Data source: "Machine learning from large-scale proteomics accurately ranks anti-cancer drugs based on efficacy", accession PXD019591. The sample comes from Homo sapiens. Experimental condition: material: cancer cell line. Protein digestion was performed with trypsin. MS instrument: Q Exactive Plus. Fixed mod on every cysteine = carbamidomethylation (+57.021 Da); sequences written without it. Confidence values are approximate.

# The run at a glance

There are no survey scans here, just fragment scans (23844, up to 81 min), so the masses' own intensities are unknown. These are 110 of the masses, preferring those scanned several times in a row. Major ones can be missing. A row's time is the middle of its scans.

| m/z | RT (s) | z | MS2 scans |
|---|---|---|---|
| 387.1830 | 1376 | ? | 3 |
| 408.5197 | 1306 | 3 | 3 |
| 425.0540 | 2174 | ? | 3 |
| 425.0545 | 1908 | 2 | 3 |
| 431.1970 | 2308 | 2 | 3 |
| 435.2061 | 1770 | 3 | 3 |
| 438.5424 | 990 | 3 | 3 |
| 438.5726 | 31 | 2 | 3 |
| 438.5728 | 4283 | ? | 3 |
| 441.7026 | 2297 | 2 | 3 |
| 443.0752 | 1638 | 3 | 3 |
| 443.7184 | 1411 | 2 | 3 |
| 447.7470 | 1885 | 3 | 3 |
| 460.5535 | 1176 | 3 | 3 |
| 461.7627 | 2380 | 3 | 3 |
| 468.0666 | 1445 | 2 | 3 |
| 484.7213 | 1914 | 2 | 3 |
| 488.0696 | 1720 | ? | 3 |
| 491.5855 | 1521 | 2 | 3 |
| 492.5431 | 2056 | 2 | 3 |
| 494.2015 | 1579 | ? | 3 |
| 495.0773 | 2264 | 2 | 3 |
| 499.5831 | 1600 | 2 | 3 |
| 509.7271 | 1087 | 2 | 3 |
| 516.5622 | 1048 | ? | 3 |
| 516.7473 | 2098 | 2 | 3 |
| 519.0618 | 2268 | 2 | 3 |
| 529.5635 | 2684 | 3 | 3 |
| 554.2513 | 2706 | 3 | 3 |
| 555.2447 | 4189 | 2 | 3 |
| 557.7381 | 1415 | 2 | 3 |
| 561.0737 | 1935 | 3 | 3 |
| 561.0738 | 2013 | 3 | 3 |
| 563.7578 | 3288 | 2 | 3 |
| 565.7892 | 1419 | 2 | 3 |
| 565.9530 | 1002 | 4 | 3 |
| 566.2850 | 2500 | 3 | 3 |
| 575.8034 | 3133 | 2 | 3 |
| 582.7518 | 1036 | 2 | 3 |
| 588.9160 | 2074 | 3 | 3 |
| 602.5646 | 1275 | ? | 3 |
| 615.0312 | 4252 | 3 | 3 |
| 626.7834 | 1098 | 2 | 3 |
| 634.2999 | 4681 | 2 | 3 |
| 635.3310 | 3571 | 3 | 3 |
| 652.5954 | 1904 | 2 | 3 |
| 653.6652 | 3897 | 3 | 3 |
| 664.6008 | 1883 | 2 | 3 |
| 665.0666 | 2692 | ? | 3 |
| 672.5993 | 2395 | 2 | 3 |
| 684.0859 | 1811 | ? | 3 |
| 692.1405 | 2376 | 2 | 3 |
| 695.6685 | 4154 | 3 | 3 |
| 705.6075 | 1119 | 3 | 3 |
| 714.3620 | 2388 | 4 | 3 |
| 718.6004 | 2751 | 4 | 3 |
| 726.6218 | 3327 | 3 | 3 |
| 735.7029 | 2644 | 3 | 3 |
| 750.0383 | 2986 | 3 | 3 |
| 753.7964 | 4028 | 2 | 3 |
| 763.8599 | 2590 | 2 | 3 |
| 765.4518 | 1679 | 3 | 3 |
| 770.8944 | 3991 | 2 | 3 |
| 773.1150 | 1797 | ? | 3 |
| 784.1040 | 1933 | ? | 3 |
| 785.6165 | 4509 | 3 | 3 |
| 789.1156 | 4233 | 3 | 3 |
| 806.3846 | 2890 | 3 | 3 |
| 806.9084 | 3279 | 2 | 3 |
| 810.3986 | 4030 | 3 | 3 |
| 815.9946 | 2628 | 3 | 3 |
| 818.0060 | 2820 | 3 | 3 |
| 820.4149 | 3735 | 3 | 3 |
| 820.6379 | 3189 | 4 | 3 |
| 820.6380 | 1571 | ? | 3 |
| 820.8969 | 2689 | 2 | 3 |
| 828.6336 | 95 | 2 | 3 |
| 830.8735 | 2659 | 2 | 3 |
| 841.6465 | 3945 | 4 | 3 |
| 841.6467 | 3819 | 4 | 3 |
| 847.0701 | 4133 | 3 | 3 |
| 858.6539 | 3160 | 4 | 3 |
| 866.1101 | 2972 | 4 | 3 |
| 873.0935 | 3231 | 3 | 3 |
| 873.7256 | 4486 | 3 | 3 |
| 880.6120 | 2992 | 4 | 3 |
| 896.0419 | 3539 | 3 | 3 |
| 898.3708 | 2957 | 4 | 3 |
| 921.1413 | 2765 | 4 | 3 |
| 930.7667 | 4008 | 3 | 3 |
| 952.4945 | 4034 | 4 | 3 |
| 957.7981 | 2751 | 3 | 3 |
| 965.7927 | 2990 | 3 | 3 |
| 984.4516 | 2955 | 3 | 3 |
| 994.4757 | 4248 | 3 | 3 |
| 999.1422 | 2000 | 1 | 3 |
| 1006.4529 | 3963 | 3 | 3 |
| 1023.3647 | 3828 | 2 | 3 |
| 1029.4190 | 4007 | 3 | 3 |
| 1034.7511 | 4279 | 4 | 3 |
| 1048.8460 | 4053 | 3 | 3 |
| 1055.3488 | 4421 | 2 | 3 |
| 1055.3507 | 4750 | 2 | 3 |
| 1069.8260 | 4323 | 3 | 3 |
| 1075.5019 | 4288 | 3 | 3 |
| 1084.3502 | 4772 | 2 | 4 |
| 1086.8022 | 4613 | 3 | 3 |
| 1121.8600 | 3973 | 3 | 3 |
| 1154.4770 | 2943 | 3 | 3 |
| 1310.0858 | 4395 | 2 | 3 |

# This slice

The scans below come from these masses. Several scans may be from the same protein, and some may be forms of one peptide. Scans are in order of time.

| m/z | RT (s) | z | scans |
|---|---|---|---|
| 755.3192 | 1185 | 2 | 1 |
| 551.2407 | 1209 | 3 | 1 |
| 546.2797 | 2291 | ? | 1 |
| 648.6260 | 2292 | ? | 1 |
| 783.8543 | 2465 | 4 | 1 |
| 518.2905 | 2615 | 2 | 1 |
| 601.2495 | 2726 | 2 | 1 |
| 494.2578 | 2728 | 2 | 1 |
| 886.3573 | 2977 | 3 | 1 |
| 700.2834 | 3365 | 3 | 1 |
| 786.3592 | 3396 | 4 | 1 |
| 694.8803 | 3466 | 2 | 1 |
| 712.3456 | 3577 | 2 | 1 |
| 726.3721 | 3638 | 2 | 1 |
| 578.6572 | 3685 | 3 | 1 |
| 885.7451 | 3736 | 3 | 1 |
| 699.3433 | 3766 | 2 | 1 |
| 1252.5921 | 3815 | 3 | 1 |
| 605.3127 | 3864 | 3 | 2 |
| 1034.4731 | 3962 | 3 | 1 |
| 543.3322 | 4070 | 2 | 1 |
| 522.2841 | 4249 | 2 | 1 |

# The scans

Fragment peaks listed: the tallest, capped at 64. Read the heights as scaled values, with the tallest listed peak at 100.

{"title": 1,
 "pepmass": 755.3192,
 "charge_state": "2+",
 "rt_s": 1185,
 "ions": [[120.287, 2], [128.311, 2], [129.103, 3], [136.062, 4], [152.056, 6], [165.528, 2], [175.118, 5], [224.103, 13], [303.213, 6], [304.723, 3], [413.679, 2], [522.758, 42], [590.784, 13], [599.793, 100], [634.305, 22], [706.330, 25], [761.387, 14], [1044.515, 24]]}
Proposed sequence: SGS[Phospho]PGPGEGSAGGEKR
How sure: probable, 90%
Protein: Transcription intermediary factor 1-beta (TRIM28, Q13263)
Peak annotations: 599.79 -> y13²⁺, 522.76 -> y11²⁺, 706.33 -> prec-H3PO4²⁺, 1044.52 -> y11, 634.31 -> y14-H3PO4²⁺, 761.39 -> y8, 590.78 -> y13-H2O²⁺, 303.21 -> y2, 175.12 -> y1

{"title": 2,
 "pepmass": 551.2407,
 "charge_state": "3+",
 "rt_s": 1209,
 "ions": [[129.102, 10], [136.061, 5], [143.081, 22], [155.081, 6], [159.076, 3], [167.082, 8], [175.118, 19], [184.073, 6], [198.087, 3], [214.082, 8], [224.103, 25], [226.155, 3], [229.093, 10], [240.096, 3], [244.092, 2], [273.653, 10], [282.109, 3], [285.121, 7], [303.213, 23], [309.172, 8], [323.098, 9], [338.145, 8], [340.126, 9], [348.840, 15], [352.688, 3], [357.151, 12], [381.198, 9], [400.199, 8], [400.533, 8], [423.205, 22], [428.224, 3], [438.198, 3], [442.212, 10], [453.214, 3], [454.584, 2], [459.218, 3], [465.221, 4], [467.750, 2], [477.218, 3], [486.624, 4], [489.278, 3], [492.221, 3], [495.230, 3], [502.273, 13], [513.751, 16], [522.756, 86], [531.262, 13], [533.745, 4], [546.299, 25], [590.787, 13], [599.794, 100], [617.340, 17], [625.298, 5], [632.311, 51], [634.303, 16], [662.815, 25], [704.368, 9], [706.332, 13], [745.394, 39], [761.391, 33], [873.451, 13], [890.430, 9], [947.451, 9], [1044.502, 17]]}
Compared with scan 1, the neutral mass is about 142.08 Da heavier. Recurring here: that scan's y1, y2, y8, y11, y11²⁺ and y13²⁺.
Proposed sequence: AASGS[Phospho]PGPGEGSAGGEKR
How sure: confident, 99%
Protein: Transcription intermediary factor 1-beta (TRIM28, Q13263)
Peak annotations: 599.79 -> y13²⁺, 522.76 -> y11²⁺, 761.39 -> y8, 546.30 -> y5, 662.82 -> y15-H3PO4²⁺, 303.21 -> y2, 143.08 -> b2, 175.12 -> y1, 1044.50 -> y11, 617.34 -> y6, 634.30 -> y14-H3PO4²⁺, 513.75 -> y11-H2O²⁺, 590.79 -> y13-H2O²⁺, 706.33 -> y16-H3PO4²⁺, 273.65 -> y5²⁺, 381.20 -> y8²⁺, 890.43 -> y9, 947.45 -> y10, 704.37 -> y7, 309.17 -> y6²⁺, 155.08 -> internal PG, 465.22 -> y10-H2O²⁺, 159.08 -> internal AS, 489.28 -> y4, 438.20 -> internal PGPGE, 352.69 -> y7²⁺, 244.09 -> internal GEG

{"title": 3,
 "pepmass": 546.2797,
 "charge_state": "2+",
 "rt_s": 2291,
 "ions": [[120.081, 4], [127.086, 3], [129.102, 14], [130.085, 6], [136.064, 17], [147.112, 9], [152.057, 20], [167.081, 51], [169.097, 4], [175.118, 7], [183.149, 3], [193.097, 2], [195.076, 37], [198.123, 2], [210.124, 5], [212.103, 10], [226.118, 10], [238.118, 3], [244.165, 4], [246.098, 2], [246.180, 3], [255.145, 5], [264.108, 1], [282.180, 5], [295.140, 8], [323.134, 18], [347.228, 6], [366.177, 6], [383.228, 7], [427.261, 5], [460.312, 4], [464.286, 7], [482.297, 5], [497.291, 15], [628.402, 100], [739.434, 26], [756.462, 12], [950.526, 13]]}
Proposed sequence: AS[Phospho]PQPALTVK
How sure: confident, 99%
Protein: Uncharacterized protein C19orf47 (C19orf47, Q8N9M1)
Peak annotations: 628.40 -> y6, 739.43 -> y7-NH3, 497.29 -> prec-H3PO4²⁺, 129.10 -> y1-H2O, 756.46 -> y7, 226.12 -> internal PQ, 147.11 -> y1, 383.23 -> internal PALT, 347.23 -> y3, 130.09 -> y1-NH3, 366.18 -> b4-H3PO4, 282.18 -> internal PAL, 482.30 -> internal PALTV, 427.26 -> y8²⁺, 460.31 -> y4, 169.10 -> internal PA, 246.18 -> y2, 238.12 -> b3-H3PO4, 198.12 -> internal PQ-CO

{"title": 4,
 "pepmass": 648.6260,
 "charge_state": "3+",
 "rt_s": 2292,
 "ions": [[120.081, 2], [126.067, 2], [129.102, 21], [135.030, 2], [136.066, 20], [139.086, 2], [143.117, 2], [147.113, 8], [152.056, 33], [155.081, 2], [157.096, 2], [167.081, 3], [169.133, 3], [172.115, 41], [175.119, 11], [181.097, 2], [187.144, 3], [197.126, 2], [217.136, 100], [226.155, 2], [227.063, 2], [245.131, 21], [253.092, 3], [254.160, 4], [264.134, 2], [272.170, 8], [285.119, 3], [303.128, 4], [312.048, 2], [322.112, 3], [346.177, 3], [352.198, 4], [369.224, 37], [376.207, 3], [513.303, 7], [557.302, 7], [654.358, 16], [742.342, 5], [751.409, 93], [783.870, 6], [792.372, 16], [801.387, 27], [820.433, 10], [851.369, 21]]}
Proposed sequence: MITNSLNHDS[Phospho]PPSTPPR
How sure: confident, 98%
Protein: Uncharacterized protein C19orf47 (C19orf47, Q8N9M1)
Peak annotations: 217.14 -> a2, 751.41 -> y7, 369.22 -> y3, 801.39 -> y15-H3PO4²⁺, 245.13 -> b2, 654.36 -> y6, 175.12 -> y1, 820.43 -> y8-H3PO4, 272.17 -> y2, 557.30 -> y5, 303.13 -> internal TNS, 254.16 -> y2-H2O, 352.20 -> y3-NH3, 376.21 -> y7²⁺, 285.12 -> internal TNS-H2O, 346.18 -> b3, 253.09 -> internal HD

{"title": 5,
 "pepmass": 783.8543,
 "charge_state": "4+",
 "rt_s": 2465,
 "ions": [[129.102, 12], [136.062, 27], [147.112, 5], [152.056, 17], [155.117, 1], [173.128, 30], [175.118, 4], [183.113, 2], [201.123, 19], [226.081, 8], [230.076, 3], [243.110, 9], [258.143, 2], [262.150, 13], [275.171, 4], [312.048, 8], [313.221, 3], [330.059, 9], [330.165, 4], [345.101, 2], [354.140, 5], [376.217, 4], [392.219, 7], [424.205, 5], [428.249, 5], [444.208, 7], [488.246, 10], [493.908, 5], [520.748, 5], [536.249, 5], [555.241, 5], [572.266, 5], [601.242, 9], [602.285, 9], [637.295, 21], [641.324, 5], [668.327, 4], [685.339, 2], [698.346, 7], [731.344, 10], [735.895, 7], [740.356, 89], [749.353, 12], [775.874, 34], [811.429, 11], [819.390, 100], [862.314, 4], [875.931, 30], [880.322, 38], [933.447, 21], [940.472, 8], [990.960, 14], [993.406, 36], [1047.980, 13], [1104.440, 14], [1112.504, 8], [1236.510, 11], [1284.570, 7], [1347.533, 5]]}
Proposed sequence: KALDS[Phospho]NSLENDDLSAPGREPGHFNPESR
How sure: possible, 55%
Alternatives: KALDSNS[Phospho]LENDDLSAPGREPGHFNPESR [possible, 45%]
Protein: Leucine-rich repeat flightless-interacting protein 1 (LRRFIP1, Q32MZ4)
Peak annotations under the best match: 819.39 -> y15²⁺, 740.36 -> y13²⁺, 775.87 -> y14²⁺, 875.93 -> y16²⁺, 173.13 -> internal SL-CO, 933.45 -> y17²⁺, 201.12 -> internal SL, 990.96 -> y18²⁺, 1047.98 -> y19²⁺, 262.15 -> y2, 749.35 -> y6, 811.43 -> b8-H3PO4, 731.34 -> y6-H2O, 488.25 -> y4, 602.29 -> y5, 940.47 -> b9-H3PO4, 1112.50 -> y20²⁺, 698.35 -> b7-H3PO4, 1284.57 -> b12-H3PO4, 444.21 -> internal NSLE, 428.25 -> b4, 493.91 -> y13³⁺, 520.75 -> y9²⁺, 175.12 -> y1, 330.17 -> internal SLE, 230.08 -> internal ND, 313.22 -> b3, 345.10 -> internal NDD, 183.11 -> b2-NH3

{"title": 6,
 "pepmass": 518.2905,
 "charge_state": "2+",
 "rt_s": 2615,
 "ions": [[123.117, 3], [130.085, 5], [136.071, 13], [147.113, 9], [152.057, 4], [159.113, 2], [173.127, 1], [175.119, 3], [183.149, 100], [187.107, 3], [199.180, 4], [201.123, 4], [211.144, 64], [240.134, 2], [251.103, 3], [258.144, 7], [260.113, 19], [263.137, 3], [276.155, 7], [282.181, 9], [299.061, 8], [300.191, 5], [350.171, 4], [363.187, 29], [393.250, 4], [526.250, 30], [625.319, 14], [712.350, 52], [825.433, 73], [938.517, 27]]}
Proposed sequence: none found

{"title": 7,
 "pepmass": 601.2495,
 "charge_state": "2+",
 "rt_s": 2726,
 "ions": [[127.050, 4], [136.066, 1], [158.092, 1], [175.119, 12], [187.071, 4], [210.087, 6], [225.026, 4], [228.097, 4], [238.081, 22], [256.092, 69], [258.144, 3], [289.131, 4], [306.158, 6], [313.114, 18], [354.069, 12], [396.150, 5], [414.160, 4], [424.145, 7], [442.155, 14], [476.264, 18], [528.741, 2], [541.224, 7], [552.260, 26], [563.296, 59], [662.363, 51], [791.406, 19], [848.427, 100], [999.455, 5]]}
Proposed sequence: S[Phospho]GEGEVSGLMR
How sure: confident, 99%
Protein: Transcription intermediary factor 1-beta (TRIM28, Q13263)
Peak annotations: 848.43 -> y8, 256.09 -> b3-H3PO4, 563.30 -> y5, 662.36 -> y6, 552.26 -> prec-H3PO4²⁺, 791.41 -> y7, 476.26 -> y4, 313.11 -> b4-H3PO4, 442.16 -> b5-H3PO4, 175.12 -> y1, 354.07 -> b3, 541.22 -> b6-H3PO4, 306.16 -> y2, 187.07 -> internal GE, 225.03 -> b2, 289.13 -> y2-NH3, 127.05 -> b2-H3PO4, 258.14 -> internal SGL, 158.09 -> y1-NH3

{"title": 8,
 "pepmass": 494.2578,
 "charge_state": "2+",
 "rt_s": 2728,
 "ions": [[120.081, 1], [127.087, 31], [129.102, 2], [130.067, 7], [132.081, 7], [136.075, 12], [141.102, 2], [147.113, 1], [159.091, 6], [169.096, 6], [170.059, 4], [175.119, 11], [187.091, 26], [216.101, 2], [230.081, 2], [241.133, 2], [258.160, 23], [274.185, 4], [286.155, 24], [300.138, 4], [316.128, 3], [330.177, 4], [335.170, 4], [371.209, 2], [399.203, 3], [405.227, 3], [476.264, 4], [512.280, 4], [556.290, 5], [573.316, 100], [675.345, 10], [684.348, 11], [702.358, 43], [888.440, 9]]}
Proposed sequence: VWEPAMVR
How sure: confident, 99%
Protein: T-complex protein 1 subunit eta (CCT7, Q99832)
Peak annotations: 573.32 -> y5, 702.36 -> y6, 286.16 -> b2, 258.16 -> a2, 684.35 -> y6-H2O, 175.12 -> y1, 888.44 -> y7, 169.10 -> internal PA, 159.09 -> imm. W, 556.29 -> y5-NH3, 476.26 -> y4, 300.14 -> internal PAM, 274.19 -> y2, 399.20 -> internal PAMV, 405.23 -> y3, 316.13 -> internal WE, 141.10 -> internal PA-CO

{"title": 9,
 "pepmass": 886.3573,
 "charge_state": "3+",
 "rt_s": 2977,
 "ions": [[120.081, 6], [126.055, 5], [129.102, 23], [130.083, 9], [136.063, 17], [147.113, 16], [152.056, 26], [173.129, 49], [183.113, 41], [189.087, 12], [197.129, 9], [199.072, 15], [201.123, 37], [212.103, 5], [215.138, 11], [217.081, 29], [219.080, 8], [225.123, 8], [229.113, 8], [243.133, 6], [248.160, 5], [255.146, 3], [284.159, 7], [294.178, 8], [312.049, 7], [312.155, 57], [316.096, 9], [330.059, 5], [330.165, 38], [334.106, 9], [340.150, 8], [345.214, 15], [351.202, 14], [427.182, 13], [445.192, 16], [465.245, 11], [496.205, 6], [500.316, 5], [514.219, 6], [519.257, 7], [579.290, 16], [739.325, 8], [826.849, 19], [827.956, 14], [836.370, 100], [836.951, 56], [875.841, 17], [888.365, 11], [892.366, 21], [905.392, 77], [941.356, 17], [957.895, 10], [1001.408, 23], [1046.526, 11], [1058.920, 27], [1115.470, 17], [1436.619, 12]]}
Proposed sequence: ISELDSMMSESDNSKS[Phospho]PCNNGFK
How sure: probable, 95%
Protein: ORC ubiquitin ligase 1 (OBI1, Q5W0B1)
Peak annotations: 836.37 -> y7, 905.39 -> y8-H3PO4, 312.16 -> b3-H2O, 173.13 -> a2, 183.11 -> b2-H2O, 330.17 -> b3, 201.12 -> b2, 217.08 -> internal SE, 1058.92 -> y19-H3PO4²⁺, 129.10 -> y1-H2O, 1001.41 -> y18-H3PO4²⁺, 892.37 -> y16-H3PO4²⁺, 826.85 -> y15-H3PO4²⁺, 1115.47 -> y20-H3PO4²⁺, 941.36 -> y16²⁺, 875.84 -> y15²⁺, 445.19 -> internal SELD, 579.29 -> y5, 147.11 -> y1, 199.07 -> internal SE-H2O, 351.20 -> y3, 189.09 -> internal SE-CO, 1436.62 -> y13-H3PO4, 465.25 -> y4, 215.14 -> internal EL-CO, 957.90 -> y17-H3PO4²⁺, 316.10 -> internal DSM-H2O, 334.11 -> internal DSM, 739.33 -> y6, 219.08 -> internal SM, 225.12 -> internal EL-H2O, 294.18 -> y2, 120.08 -> imm. F, 243.13 -> internal EL

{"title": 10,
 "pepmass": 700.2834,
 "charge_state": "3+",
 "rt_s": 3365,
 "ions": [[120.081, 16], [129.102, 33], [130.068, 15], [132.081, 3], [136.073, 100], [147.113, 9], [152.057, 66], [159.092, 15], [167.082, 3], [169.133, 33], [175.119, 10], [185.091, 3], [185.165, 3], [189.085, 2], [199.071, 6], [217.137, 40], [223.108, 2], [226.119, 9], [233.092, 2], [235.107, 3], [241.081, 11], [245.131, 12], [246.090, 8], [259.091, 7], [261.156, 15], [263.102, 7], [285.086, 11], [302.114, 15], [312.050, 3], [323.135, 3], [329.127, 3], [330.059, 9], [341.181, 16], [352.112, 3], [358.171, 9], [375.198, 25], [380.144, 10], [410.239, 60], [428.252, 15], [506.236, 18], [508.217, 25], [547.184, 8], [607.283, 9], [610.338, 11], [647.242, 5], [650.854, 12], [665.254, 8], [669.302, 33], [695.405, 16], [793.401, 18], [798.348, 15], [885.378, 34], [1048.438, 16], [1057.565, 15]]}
Proposed sequence: WDFDTQEEYSEYMNNK
How sure: confident, 99%
Protein: Protein Red (IK, Q13123)
Peak annotations: 136.07 -> imm. Y, 885.38 -> y7, 669.30 -> y5, 129.10 -> y1-H2O, 375.20 -> y3, 506.24 -> y4, 1048.44 -> y8, 120.08 -> imm. F, 261.16 -> y2, 302.11 -> b2, 798.35 -> y6, 159.09 -> imm. W, 380.14 -> internal EYS, 147.11 -> y1, 358.17 -> y3-NH3, 665.25 -> b5, 647.24 -> b5-H2O

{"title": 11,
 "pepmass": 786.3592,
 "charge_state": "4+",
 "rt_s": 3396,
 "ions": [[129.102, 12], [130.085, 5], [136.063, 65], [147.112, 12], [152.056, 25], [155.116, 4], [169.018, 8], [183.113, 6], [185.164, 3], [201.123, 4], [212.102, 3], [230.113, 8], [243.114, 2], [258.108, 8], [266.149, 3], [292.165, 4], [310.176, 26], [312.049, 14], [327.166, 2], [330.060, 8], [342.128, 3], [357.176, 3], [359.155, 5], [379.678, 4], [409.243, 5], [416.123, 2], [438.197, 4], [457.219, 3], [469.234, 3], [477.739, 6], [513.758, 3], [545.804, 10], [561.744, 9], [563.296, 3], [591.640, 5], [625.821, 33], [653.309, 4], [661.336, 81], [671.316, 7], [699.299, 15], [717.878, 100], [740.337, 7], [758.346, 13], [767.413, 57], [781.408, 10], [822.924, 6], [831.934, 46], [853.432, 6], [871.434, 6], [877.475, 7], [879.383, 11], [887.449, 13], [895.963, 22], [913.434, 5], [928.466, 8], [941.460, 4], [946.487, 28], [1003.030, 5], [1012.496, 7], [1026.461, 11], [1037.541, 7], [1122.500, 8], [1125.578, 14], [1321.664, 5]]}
Proposed sequence: MEVVDMLNDIYKS[Phospho]FDHIVDHHDVYK
How sure: possible, 45%
Alternatives: MEVVDMLNDIY[Phospho]KSFDHIVDHHDVYK [unlikely, 35%]
Protein: Guanylyl cyclase C (GUCY2C, P25092), if the peptide is right
Peak annotations under the best match: 661.34 -> y5, 310.18 -> y2, 1125.58 -> y9, 147.11 -> y1, 129.10 -> y1-H2O, 1012.50 -> y8, 409.24 -> y3, 913.43 -> y7, 130.09 -> y1-NH3, 563.30 -> y9²⁺, 457.22 -> y7²⁺

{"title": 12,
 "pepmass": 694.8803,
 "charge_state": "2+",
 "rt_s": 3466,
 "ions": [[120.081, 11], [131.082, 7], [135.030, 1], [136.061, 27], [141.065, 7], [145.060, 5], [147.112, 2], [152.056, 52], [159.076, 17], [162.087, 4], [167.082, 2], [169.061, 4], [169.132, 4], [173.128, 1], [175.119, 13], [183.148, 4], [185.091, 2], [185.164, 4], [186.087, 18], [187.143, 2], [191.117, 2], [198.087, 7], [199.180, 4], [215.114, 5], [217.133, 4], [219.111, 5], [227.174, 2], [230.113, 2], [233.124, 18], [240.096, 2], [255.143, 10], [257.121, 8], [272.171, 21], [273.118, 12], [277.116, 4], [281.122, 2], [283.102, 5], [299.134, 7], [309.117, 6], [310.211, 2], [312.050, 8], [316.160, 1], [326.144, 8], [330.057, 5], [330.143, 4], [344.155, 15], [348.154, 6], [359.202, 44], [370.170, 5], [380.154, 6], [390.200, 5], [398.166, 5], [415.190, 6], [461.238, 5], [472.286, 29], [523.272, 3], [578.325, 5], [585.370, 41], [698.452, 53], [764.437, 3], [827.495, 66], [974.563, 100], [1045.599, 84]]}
Proposed sequence: ASGQAFELILSPR
How sure: confident, 99%
Protein: Stathmin (STMN1, P16949)
Peak annotations: 974.56 -> y8, 1045.60 -> y9, 827.50 -> y7, 698.45 -> y6, 359.20 -> y3, 585.37 -> y5, 472.29 -> y4, 272.17 -> y2, 186.09 -> internal GQ, 159.08 -> b2, 344.16 -> b4, 175.12 -> y1, 273.12 -> internal SGQ, 120.08 -> imm. F, 255.14 -> y2-NH3, 326.14 -> b4-H2O, 257.12 -> internal GQA, 198.09 -> b3-H2O, 131.08 -> a2, 141.07 -> b2-H2O, 415.19 -> b5, 348.15 -> internal AFE, 398.17 -> b5-NH3, 219.11 -> internal AF, 390.20 -> internal FEL, 578.33 -> y10-H2O²⁺, 461.24 -> internal AFEL, 145.06 -> internal SG, 199.18 -> internal LI-CO, 277.12 -> internal FE, 330.14 -> internal AFE-H2O, 185.09 -> internal SP, 191.12 -> internal AF-CO, 227.17 -> internal LI, 167.08 -> internal SP-H2O, 316.16 -> a4

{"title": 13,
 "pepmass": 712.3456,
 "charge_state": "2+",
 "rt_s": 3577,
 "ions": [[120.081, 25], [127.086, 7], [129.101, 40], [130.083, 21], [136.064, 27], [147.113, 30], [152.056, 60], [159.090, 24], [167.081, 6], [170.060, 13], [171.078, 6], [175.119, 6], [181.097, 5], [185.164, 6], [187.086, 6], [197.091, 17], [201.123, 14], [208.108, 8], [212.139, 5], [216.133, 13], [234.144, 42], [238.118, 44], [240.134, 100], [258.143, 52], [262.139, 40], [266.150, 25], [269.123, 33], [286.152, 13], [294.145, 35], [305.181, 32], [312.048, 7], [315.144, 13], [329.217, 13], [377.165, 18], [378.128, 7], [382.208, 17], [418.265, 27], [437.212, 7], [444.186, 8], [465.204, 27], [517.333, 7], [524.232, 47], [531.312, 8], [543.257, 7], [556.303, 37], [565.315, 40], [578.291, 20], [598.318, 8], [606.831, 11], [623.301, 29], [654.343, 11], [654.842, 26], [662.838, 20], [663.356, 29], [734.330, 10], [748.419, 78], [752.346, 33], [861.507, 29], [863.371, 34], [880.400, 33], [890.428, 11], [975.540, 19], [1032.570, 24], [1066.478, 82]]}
Proposed sequence: [Acetyl]-AT[Phospho]PGNLGSSVLASK
How sure: confident, 99%
Protein: Phosphatidylinositol 5-phosphate 4-kinase type-2 alpha (PIP4K2A, P48426)
Peak annotations: 240.13 -> internal LGS-H2O, 748.42 -> y8, 258.14 -> internal LGS, 234.14 -> y2, 565.32 -> y12²⁺, 129.10 -> y1-H2O, 556.30 -> y12-H2O²⁺, 294.15 -> b3-H3PO4, 269.12 -> internal PGN, 305.18 -> y3, 147.11 -> y1, 663.36 -> prec-H3PO4²⁺, 861.51 -> y9, 418.27 -> y4, 465.20 -> b5-H3PO4, 1032.57 -> y11, 578.29 -> b6-H3PO4, 975.54 -> y10, 197.09 -> b2-H3PO4, 382.21 -> internal PGNL, 216.13 -> y2-H2O, 606.83 -> y13-H3PO4²⁺, 517.33 -> y5

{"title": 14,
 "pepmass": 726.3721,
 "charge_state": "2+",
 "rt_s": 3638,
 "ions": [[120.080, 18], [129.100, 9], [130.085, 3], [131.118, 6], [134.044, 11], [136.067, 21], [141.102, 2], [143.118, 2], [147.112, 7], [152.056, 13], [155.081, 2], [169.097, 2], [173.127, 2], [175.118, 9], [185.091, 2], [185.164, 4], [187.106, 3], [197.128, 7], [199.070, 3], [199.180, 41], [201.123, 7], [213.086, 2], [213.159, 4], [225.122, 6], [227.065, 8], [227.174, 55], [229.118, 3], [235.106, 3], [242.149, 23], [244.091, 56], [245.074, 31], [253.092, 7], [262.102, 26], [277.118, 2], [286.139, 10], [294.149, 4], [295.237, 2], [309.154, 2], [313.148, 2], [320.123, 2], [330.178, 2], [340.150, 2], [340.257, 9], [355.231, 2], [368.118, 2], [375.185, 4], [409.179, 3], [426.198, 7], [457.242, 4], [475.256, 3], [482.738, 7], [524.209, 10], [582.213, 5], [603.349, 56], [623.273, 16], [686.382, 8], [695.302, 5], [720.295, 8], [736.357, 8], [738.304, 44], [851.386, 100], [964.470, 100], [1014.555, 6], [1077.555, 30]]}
Proposed sequence: GVHDDVDIILLQD
How sure: confident, 99%
Protein: Costars family protein ABRACL (ABRACL, Q9P1F3)
Peak annotations: 964.47 -> b9, 851.39 -> b8, 244.09 -> y2-H2O, 227.17 -> internal II, 738.30 -> b7, 199.18 -> internal II-CO, 245.07 -> y2-NH3, 1077.56 -> b10, 262.10 -> y2, 242.15 -> internal LQ, 623.27 -> b6, 134.04 -> y1, 524.21 -> b5, 129.10 -> a2, 340.26 -> internal IIL, 720.30 -> b7-H2O, 482.74 -> b9²⁺, 426.20 -> b8²⁺, 253.09 -> internal HD, 201.12 -> internal DI-CO, 375.19 -> y3, 229.12 -> internal DI, 409.18 -> b4, 355.23 -> internal LLQ, 368.12 -> internal HDD

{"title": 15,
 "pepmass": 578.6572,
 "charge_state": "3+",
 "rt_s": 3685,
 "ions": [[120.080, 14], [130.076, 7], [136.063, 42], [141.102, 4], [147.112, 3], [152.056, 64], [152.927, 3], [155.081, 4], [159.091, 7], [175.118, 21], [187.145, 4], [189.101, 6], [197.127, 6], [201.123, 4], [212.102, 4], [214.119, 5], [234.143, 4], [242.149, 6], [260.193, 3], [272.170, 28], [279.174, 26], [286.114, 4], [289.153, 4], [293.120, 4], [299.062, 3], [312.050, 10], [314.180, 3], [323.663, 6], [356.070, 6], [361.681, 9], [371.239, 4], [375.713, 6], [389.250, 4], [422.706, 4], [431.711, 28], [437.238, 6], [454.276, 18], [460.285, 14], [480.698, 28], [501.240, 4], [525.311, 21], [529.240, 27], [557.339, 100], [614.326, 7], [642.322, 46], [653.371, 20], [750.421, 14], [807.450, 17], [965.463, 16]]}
Proposed sequence: DYLHLPPEIVPATLR
How sure: confident, 99%
Protein: Small ribosomal subunit protein eS10 (RPS10, P46783)
Peak annotations: 557.34 -> y5, 642.32 -> b5, 529.24 -> b4, 279.17 -> y5²⁺, 175.12 -> y1, 965.46 -> b8, 460.29 -> y4, 614.33 -> a5, 437.24 -> internal LPPE, 389.25 -> y3, 371.24 -> y3-H2O

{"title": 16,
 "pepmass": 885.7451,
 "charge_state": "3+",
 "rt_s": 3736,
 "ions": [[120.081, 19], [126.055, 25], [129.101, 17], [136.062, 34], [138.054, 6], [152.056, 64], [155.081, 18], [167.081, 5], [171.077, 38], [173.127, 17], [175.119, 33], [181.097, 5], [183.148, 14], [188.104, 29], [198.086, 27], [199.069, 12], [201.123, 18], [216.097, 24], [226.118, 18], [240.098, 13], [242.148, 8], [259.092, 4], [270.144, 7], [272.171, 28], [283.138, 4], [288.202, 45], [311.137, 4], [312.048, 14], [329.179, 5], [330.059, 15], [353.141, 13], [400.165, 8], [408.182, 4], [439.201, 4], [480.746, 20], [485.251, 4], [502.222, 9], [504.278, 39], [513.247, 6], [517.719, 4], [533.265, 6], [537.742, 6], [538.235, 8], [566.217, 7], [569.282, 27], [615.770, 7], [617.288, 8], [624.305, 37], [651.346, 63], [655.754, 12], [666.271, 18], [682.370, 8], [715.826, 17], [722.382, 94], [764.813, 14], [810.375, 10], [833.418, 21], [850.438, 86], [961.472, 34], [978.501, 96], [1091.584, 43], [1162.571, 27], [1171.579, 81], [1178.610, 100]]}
Proposed sequence: QSPGMNLSHS[Phospho]ASSLSLQQAFSELR
How sure: unlikely, 25%
Alternatives: QSPGMNLS[Phospho]HSASSLSLQQAFSELR [unlikely, 25%]; QSPGMNLSHSAS[Phospho]SLSLQQAFSELR [unlikely, 20%]; QSPGMNLSHSASS[Phospho]LSLQQAFSELR [unlikely, 15%]
Protein: Serine/threonine-protein kinase WNK1 (WNK1, Q9H4A3)
Peak annotations under the best match: 1178.61 -> y10, 978.50 -> y8, 722.38 -> y6, 850.44 -> y7, 1171.58 -> y22-H3PO4²⁺, 651.35 -> y5, 288.20 -> y2, 1091.58 -> y9, 504.28 -> y4, 961.47 -> y8-NH3, 175.12 -> y1, 188.10 -> a2, 198.09 -> b2-H2O, 216.10 -> b2, 833.42 -> y7-NH3, 480.75 -> y8-H2O²⁺, 120.08 -> imm. F, 201.12 -> internal LS, 155.08 -> internal PG, 173.13 -> internal LS-CO, 353.14 -> b4-NH3, 199.07 -> b2-NH3, 400.17 -> internal PGMN, 242.15 -> internal LQ, 513.25 -> internal PGMNL, 329.18 -> internal SLQ

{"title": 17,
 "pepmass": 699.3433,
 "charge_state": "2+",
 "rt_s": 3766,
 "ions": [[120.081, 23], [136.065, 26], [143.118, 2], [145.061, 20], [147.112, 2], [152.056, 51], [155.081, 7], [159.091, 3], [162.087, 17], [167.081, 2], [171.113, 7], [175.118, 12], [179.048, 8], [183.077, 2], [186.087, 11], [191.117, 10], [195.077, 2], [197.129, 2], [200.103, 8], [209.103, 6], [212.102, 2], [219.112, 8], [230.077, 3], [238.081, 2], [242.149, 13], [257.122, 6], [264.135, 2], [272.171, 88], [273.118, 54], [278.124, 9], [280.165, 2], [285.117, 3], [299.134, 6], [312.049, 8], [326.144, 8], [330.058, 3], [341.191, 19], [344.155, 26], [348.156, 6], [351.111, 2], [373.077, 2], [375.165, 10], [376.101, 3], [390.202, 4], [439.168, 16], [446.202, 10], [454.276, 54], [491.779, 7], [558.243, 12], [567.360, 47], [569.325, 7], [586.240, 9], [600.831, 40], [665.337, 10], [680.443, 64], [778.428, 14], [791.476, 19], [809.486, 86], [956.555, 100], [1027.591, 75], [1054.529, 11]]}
Compared with scan 12, the neutral mass is about 8.93 Da heavier. The peaks in common include scan 12's y1 and y2. Moved by the same mass: scan 12's y9 to 1054.53 (y8 here).
Proposed sequence: SGQAFELILS[Phospho]PR
How sure: confident, 99%
Protein: Stathmin (STMN1, P16949)
Peak annotations: 956.56 -> y8-H3PO4, 272.17 -> y2, 809.49 -> y7-H3PO4, 1027.59 -> y9-H3PO4, 680.44 -> y6-H3PO4, 454.28 -> y4-H3PO4, 273.12 -> b3, 567.36 -> y5-H3PO4, 344.16 -> b4, 120.08 -> imm. F, 145.06 -> b2, 341.19 -> y3-H3PO4, 439.17 -> y3, 175.12 -> y1, 186.09 -> internal GQ, 1054.53 -> y8, 665.34 -> y5, 191.12 -> internal AF-CO, 326.14 -> b4-H2O, 200.10 -> internal QA, 219.11 -> internal AF, 348.16 -> internal AFE, 257.12 -> internal GQA, 390.20 -> internal FEL

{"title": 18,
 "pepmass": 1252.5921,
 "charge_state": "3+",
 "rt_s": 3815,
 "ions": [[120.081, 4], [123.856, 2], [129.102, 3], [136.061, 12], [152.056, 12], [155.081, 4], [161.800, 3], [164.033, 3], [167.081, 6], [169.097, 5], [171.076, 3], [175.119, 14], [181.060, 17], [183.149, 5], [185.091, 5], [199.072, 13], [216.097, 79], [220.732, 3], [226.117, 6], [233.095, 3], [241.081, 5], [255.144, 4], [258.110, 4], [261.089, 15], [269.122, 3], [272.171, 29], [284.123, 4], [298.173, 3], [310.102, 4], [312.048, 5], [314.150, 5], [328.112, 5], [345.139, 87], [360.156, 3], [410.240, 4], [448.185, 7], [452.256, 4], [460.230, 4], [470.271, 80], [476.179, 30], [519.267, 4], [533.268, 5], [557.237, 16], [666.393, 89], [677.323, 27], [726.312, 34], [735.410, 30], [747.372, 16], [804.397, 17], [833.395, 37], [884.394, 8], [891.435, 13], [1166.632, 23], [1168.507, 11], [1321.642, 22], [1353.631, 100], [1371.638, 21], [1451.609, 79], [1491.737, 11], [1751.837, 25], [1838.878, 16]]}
Proposed sequence: SQEMVTGGILGPGNHLLDSPSLTPGEYGDS[Phospho]PVPTPR
How sure: probable, 90%
Protein: Chromodomain-helicase-DNA-binding protein 8 (CHD8, Q9HCK8)
Peak annotations: 1353.63 -> y13-H3PO4, 666.39 -> y6, 345.14 -> b3, 470.27 -> y4, 216.10 -> b2, 1451.61 -> y13, 833.40 -> y7, 726.31 -> y13²⁺, 735.41 -> y7-H3PO4, 476.18 -> b4, 272.17 -> y2, 677.32 -> y13-H3PO4²⁺, 1321.64 -> y26-H3PO4²⁺, 557.24 -> b5-H2O, 1838.88 -> y18-H3PO4, 261.09 -> internal EM, 175.12 -> y1, 199.07 -> b2-NH3, 1491.74 -> y30-H3PO4²⁺, 1168.51 -> y10, 448.19 -> a4, 167.08 -> internal SP-H2O, 185.09 -> internal SP, 328.11 -> b3-NH3, 519.27 -> internal PGNHL, 284.12 -> internal PGE, 258.11 -> internal QE, 255.14 -> y2-NH3, 452.26 -> y4-H2O, 155.08 -> internal GP, 360.16 -> internal EMV, 298.17 -> internal PSL, 233.10 -> internal EM-CO, 269.12 -> internal PGN

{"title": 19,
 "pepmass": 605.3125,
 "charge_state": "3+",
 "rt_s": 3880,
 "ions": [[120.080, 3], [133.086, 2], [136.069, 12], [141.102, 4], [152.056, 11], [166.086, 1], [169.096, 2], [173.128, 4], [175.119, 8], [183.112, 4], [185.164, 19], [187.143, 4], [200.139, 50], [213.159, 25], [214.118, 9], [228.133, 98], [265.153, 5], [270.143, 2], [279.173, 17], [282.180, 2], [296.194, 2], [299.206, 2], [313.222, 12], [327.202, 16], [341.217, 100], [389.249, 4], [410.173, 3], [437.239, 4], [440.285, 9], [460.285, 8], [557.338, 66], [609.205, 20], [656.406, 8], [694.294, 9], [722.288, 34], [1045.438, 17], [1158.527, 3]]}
Compared with scan 15, the neutral mass is about 79.97 Da heavier. Recurring here: scan 15's y1, y3, y4, y5 and y5²⁺. Shifted by that mass: scan 15's b4 to 609.21, b5 to 722.29, b8 to 1045.44.
Proposed sequence: DY[Phospho]LHLPPEIVPATLR
How sure: confident, 99%
Protein: Small ribosomal subunit protein eS10 (RPS10, P46783)
Peak annotations: 557.34 -> y5, 722.29 -> b5, 609.21 -> b4, 1045.44 -> b8, 279.17 -> y5²⁺, 694.29 -> a5, 656.41 -> y6, 175.12 -> y1, 460.29 -> y4, 389.25 -> y3, 437.24 -> internal LPPE, 410.17 -> b6²⁺, 1158.53 -> b9, 270.14 -> internal PAT

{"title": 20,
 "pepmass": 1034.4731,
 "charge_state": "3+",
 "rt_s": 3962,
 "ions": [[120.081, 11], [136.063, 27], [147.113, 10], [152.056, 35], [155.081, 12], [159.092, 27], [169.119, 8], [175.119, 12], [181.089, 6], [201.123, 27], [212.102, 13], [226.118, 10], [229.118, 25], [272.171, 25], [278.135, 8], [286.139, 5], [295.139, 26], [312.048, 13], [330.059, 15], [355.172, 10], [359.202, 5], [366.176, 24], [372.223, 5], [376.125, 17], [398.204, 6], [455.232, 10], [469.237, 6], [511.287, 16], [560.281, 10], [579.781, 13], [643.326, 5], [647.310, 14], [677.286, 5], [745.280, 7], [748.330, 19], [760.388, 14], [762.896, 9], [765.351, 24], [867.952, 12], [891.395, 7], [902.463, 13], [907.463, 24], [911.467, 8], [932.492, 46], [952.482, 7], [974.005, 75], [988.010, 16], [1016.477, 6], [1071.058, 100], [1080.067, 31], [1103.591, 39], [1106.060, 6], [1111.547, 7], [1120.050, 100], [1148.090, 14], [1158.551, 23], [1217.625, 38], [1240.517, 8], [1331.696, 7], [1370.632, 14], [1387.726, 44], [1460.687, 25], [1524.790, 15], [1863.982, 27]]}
Proposed sequence: DLGNPNT[Phospho]APPT[Phospho]PELHGINPVFLSSNPSR
How sure: confident, 98%
Protein: Polyhomeotic-like protein 1 (PHC1, P78364)
Peak annotations: 1071.06 -> y20-H3PO4²⁺, 1120.05 -> y20²⁺, 974.01 -> y18-H3PO4²⁺, 932.49 -> y17²⁺, 1387.73 -> y13, 1103.59 -> y10, 1217.63 -> y11, 201.12 -> a2, 1863.98 -> y17, 229.12 -> b2, 907.46 -> y8, 765.35 -> b8-H3PO4, 376.13 -> internal PPT[Phospho], 1524.79 -> y14, 760.39 -> y7, 647.31 -> y6, 212.10 -> internal NP, 175.12 -> y1, 120.08 -> imm. F, 455.23 -> y4-H2O, 560.28 -> y5, 762.90 -> y14²⁺, 1111.55 -> y20-NH3²⁺, 286.14 -> b3, 359.20 -> y3

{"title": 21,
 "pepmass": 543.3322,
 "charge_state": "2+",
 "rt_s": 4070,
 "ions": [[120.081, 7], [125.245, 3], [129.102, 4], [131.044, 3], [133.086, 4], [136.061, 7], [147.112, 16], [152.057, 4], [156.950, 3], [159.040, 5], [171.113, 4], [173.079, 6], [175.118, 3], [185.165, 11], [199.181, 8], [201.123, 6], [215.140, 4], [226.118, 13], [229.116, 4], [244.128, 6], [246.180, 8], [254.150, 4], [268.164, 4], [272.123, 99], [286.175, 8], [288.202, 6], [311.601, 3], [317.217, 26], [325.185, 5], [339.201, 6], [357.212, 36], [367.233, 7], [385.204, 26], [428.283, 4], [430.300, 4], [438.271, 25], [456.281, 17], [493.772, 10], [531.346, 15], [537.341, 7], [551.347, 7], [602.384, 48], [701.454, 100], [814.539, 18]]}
Proposed sequence: [Carbamyl]-DLIVATIAVK
How sure: probable, 85%
Protein: Bifunctional purine biosynthesis protein ATIC (ATIC, P31939)
Peak annotations: 701.45 -> y7, 272.12 -> b2, 602.38 -> y6, 357.21 -> a3, 317.22 -> y3, 385.20 -> b3, 814.54 -> y8, 147.11 -> y1, 531.35 -> y5, 286.18 -> internal ATI, 246.18 -> y2, 244.13 -> a2, 159.04 -> b1, 430.30 -> y4, 215.14 -> internal TI, 171.11 -> internal VA, 268.16 -> internal ATI-H2O, 129.10 -> y1-H2O, 131.04 -> a1

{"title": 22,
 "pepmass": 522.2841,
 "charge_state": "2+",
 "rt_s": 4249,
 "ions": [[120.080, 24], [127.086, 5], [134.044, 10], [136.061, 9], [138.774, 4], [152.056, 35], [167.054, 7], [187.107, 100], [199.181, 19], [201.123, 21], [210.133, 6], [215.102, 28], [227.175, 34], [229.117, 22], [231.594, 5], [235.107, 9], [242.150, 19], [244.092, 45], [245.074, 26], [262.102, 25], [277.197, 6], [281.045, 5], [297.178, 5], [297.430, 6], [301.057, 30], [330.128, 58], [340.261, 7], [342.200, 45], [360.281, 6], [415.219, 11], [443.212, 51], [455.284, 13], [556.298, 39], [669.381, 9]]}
Compared with scan 14, this peptide measures about 408.18 Da lighter. The peaks in common include scan 14's y1 and y2. Shifted by that mass: that scan's b6 to 215.10 (b2 here), b7 to 330.13 (b3 here), b8 to 443.21 (b4 here), b9 to 556.30 (b5 here), b10 to 669.38 (b6 here).
Proposed sequence: DVDIILLQD
How sure: confident, 99%
Protein: Costars family protein ABRACL (ABRACL, Q9P1F3)
Peak annotations: 187.11 -> a2, 330.13 -> b3, 443.21 -> b4, 342.20 -> internal DII, 244.09 -> y2-H2O, 556.30 -> b5, 227.18 -> internal II, 215.10 -> b2, 245.07 -> y2-NH3, 262.10 -> y2, 229.12 -> internal DI, 201.12 -> internal DI-CO, 199.18 -> internal II-CO, 242.15 -> internal LQ, 455.28 -> internal DIIL, 415.22 -> a4, 134.04 -> y1, 669.38 -> b6, 340.26 -> internal IIL

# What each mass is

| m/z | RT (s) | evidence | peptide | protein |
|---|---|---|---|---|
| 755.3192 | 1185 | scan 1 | SGS[Phospho]PGPGEGSAGGEKR | TRIM28 |
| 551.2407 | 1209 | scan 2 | AASGS[Phospho]PGPGEGSAGGEKR | TRIM28 |
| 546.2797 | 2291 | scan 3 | AS[Phospho]PQPALTVK | C19orf47 |
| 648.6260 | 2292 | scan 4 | MITNSLNHDS[Phospho]PPSTPPR | C19orf47 |
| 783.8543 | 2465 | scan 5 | KALDS[Phospho]NSLENDDLSAPGREPGHFNPESR (site uncertain) | LRRFIP1 |
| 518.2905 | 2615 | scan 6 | not assigned | - |
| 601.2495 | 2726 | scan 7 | S[Phospho]GEGEVSGLMR | TRIM28 |
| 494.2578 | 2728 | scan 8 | VWEPAMVR | CCT7 |
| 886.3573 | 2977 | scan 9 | ISELDSMMSESDNSKS[Phospho]PCNNGFK | OBI1 |
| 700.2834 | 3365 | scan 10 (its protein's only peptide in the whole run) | WDFDTQEEYSEYMNNK | IK (rests on one peptide) |
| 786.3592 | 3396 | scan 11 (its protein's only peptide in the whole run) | MEVVDMLNDIYKS[Phospho]FDHIVDHHDVYK (only a guess) | GUCY2C, if the peptide is right (rests on one peptide) |
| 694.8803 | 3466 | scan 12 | ASGQAFELILSPR | STMN1 |
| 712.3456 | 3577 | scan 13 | [Acetyl]-AT[Phospho]PGNLGSSVLASK | PIP4K2A |
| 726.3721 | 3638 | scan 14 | GVHDDVDIILLQD | ABRACL |
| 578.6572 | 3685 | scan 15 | DYLHLPPEIVPATLR | RPS10 |
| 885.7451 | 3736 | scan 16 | QSPGMNLSHS[Phospho]ASSLSLQQAFSELR (site uncertain) | WNK1 |
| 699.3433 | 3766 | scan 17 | SGQAFELILS[Phospho]PR | STMN1 |
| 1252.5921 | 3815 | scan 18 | SQEMVTGGILGPGNHLLDSPSLTPGEYGDS[Phospho]PVPTPR | CHD8 |
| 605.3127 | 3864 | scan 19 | DY[Phospho]LHLPPEIVPATLR | RPS10 |
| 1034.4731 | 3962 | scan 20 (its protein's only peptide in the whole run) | DLGNPNT[Phospho]APPT[Phospho]PELHGINPVFLSSNPSR | PHC1 (rests on one peptide) |
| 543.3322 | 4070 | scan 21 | [Carbamyl]-DLIVATIAVK | ATIC |
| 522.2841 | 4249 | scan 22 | DVDIILLQD | ABRACL |

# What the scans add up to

- Scans 1, 2 and 7: 3 peptides of Transcription intermediary factor 1-beta (TRIM28, Q13263). These scans cover residues 15-32 and 473-483 of its 835 residues.
- Scans 3 and 4: 2 peptides of Uncharacterized protein C19orf47 (C19orf47, Q8N9M1). These scans cover residues 142-158 and 305-314 of its 422 residues.
- Scans 12 and 17: 2 peptides of Stathmin (STMN1, P16949). These scans cover residues 15-27 of its 149 residues.
- Scans 14 and 22: 2 peptides of Costars family protein ABRACL (ABRACL, Q9P1F3). These scans cover residues 69-81 of its 81 residues.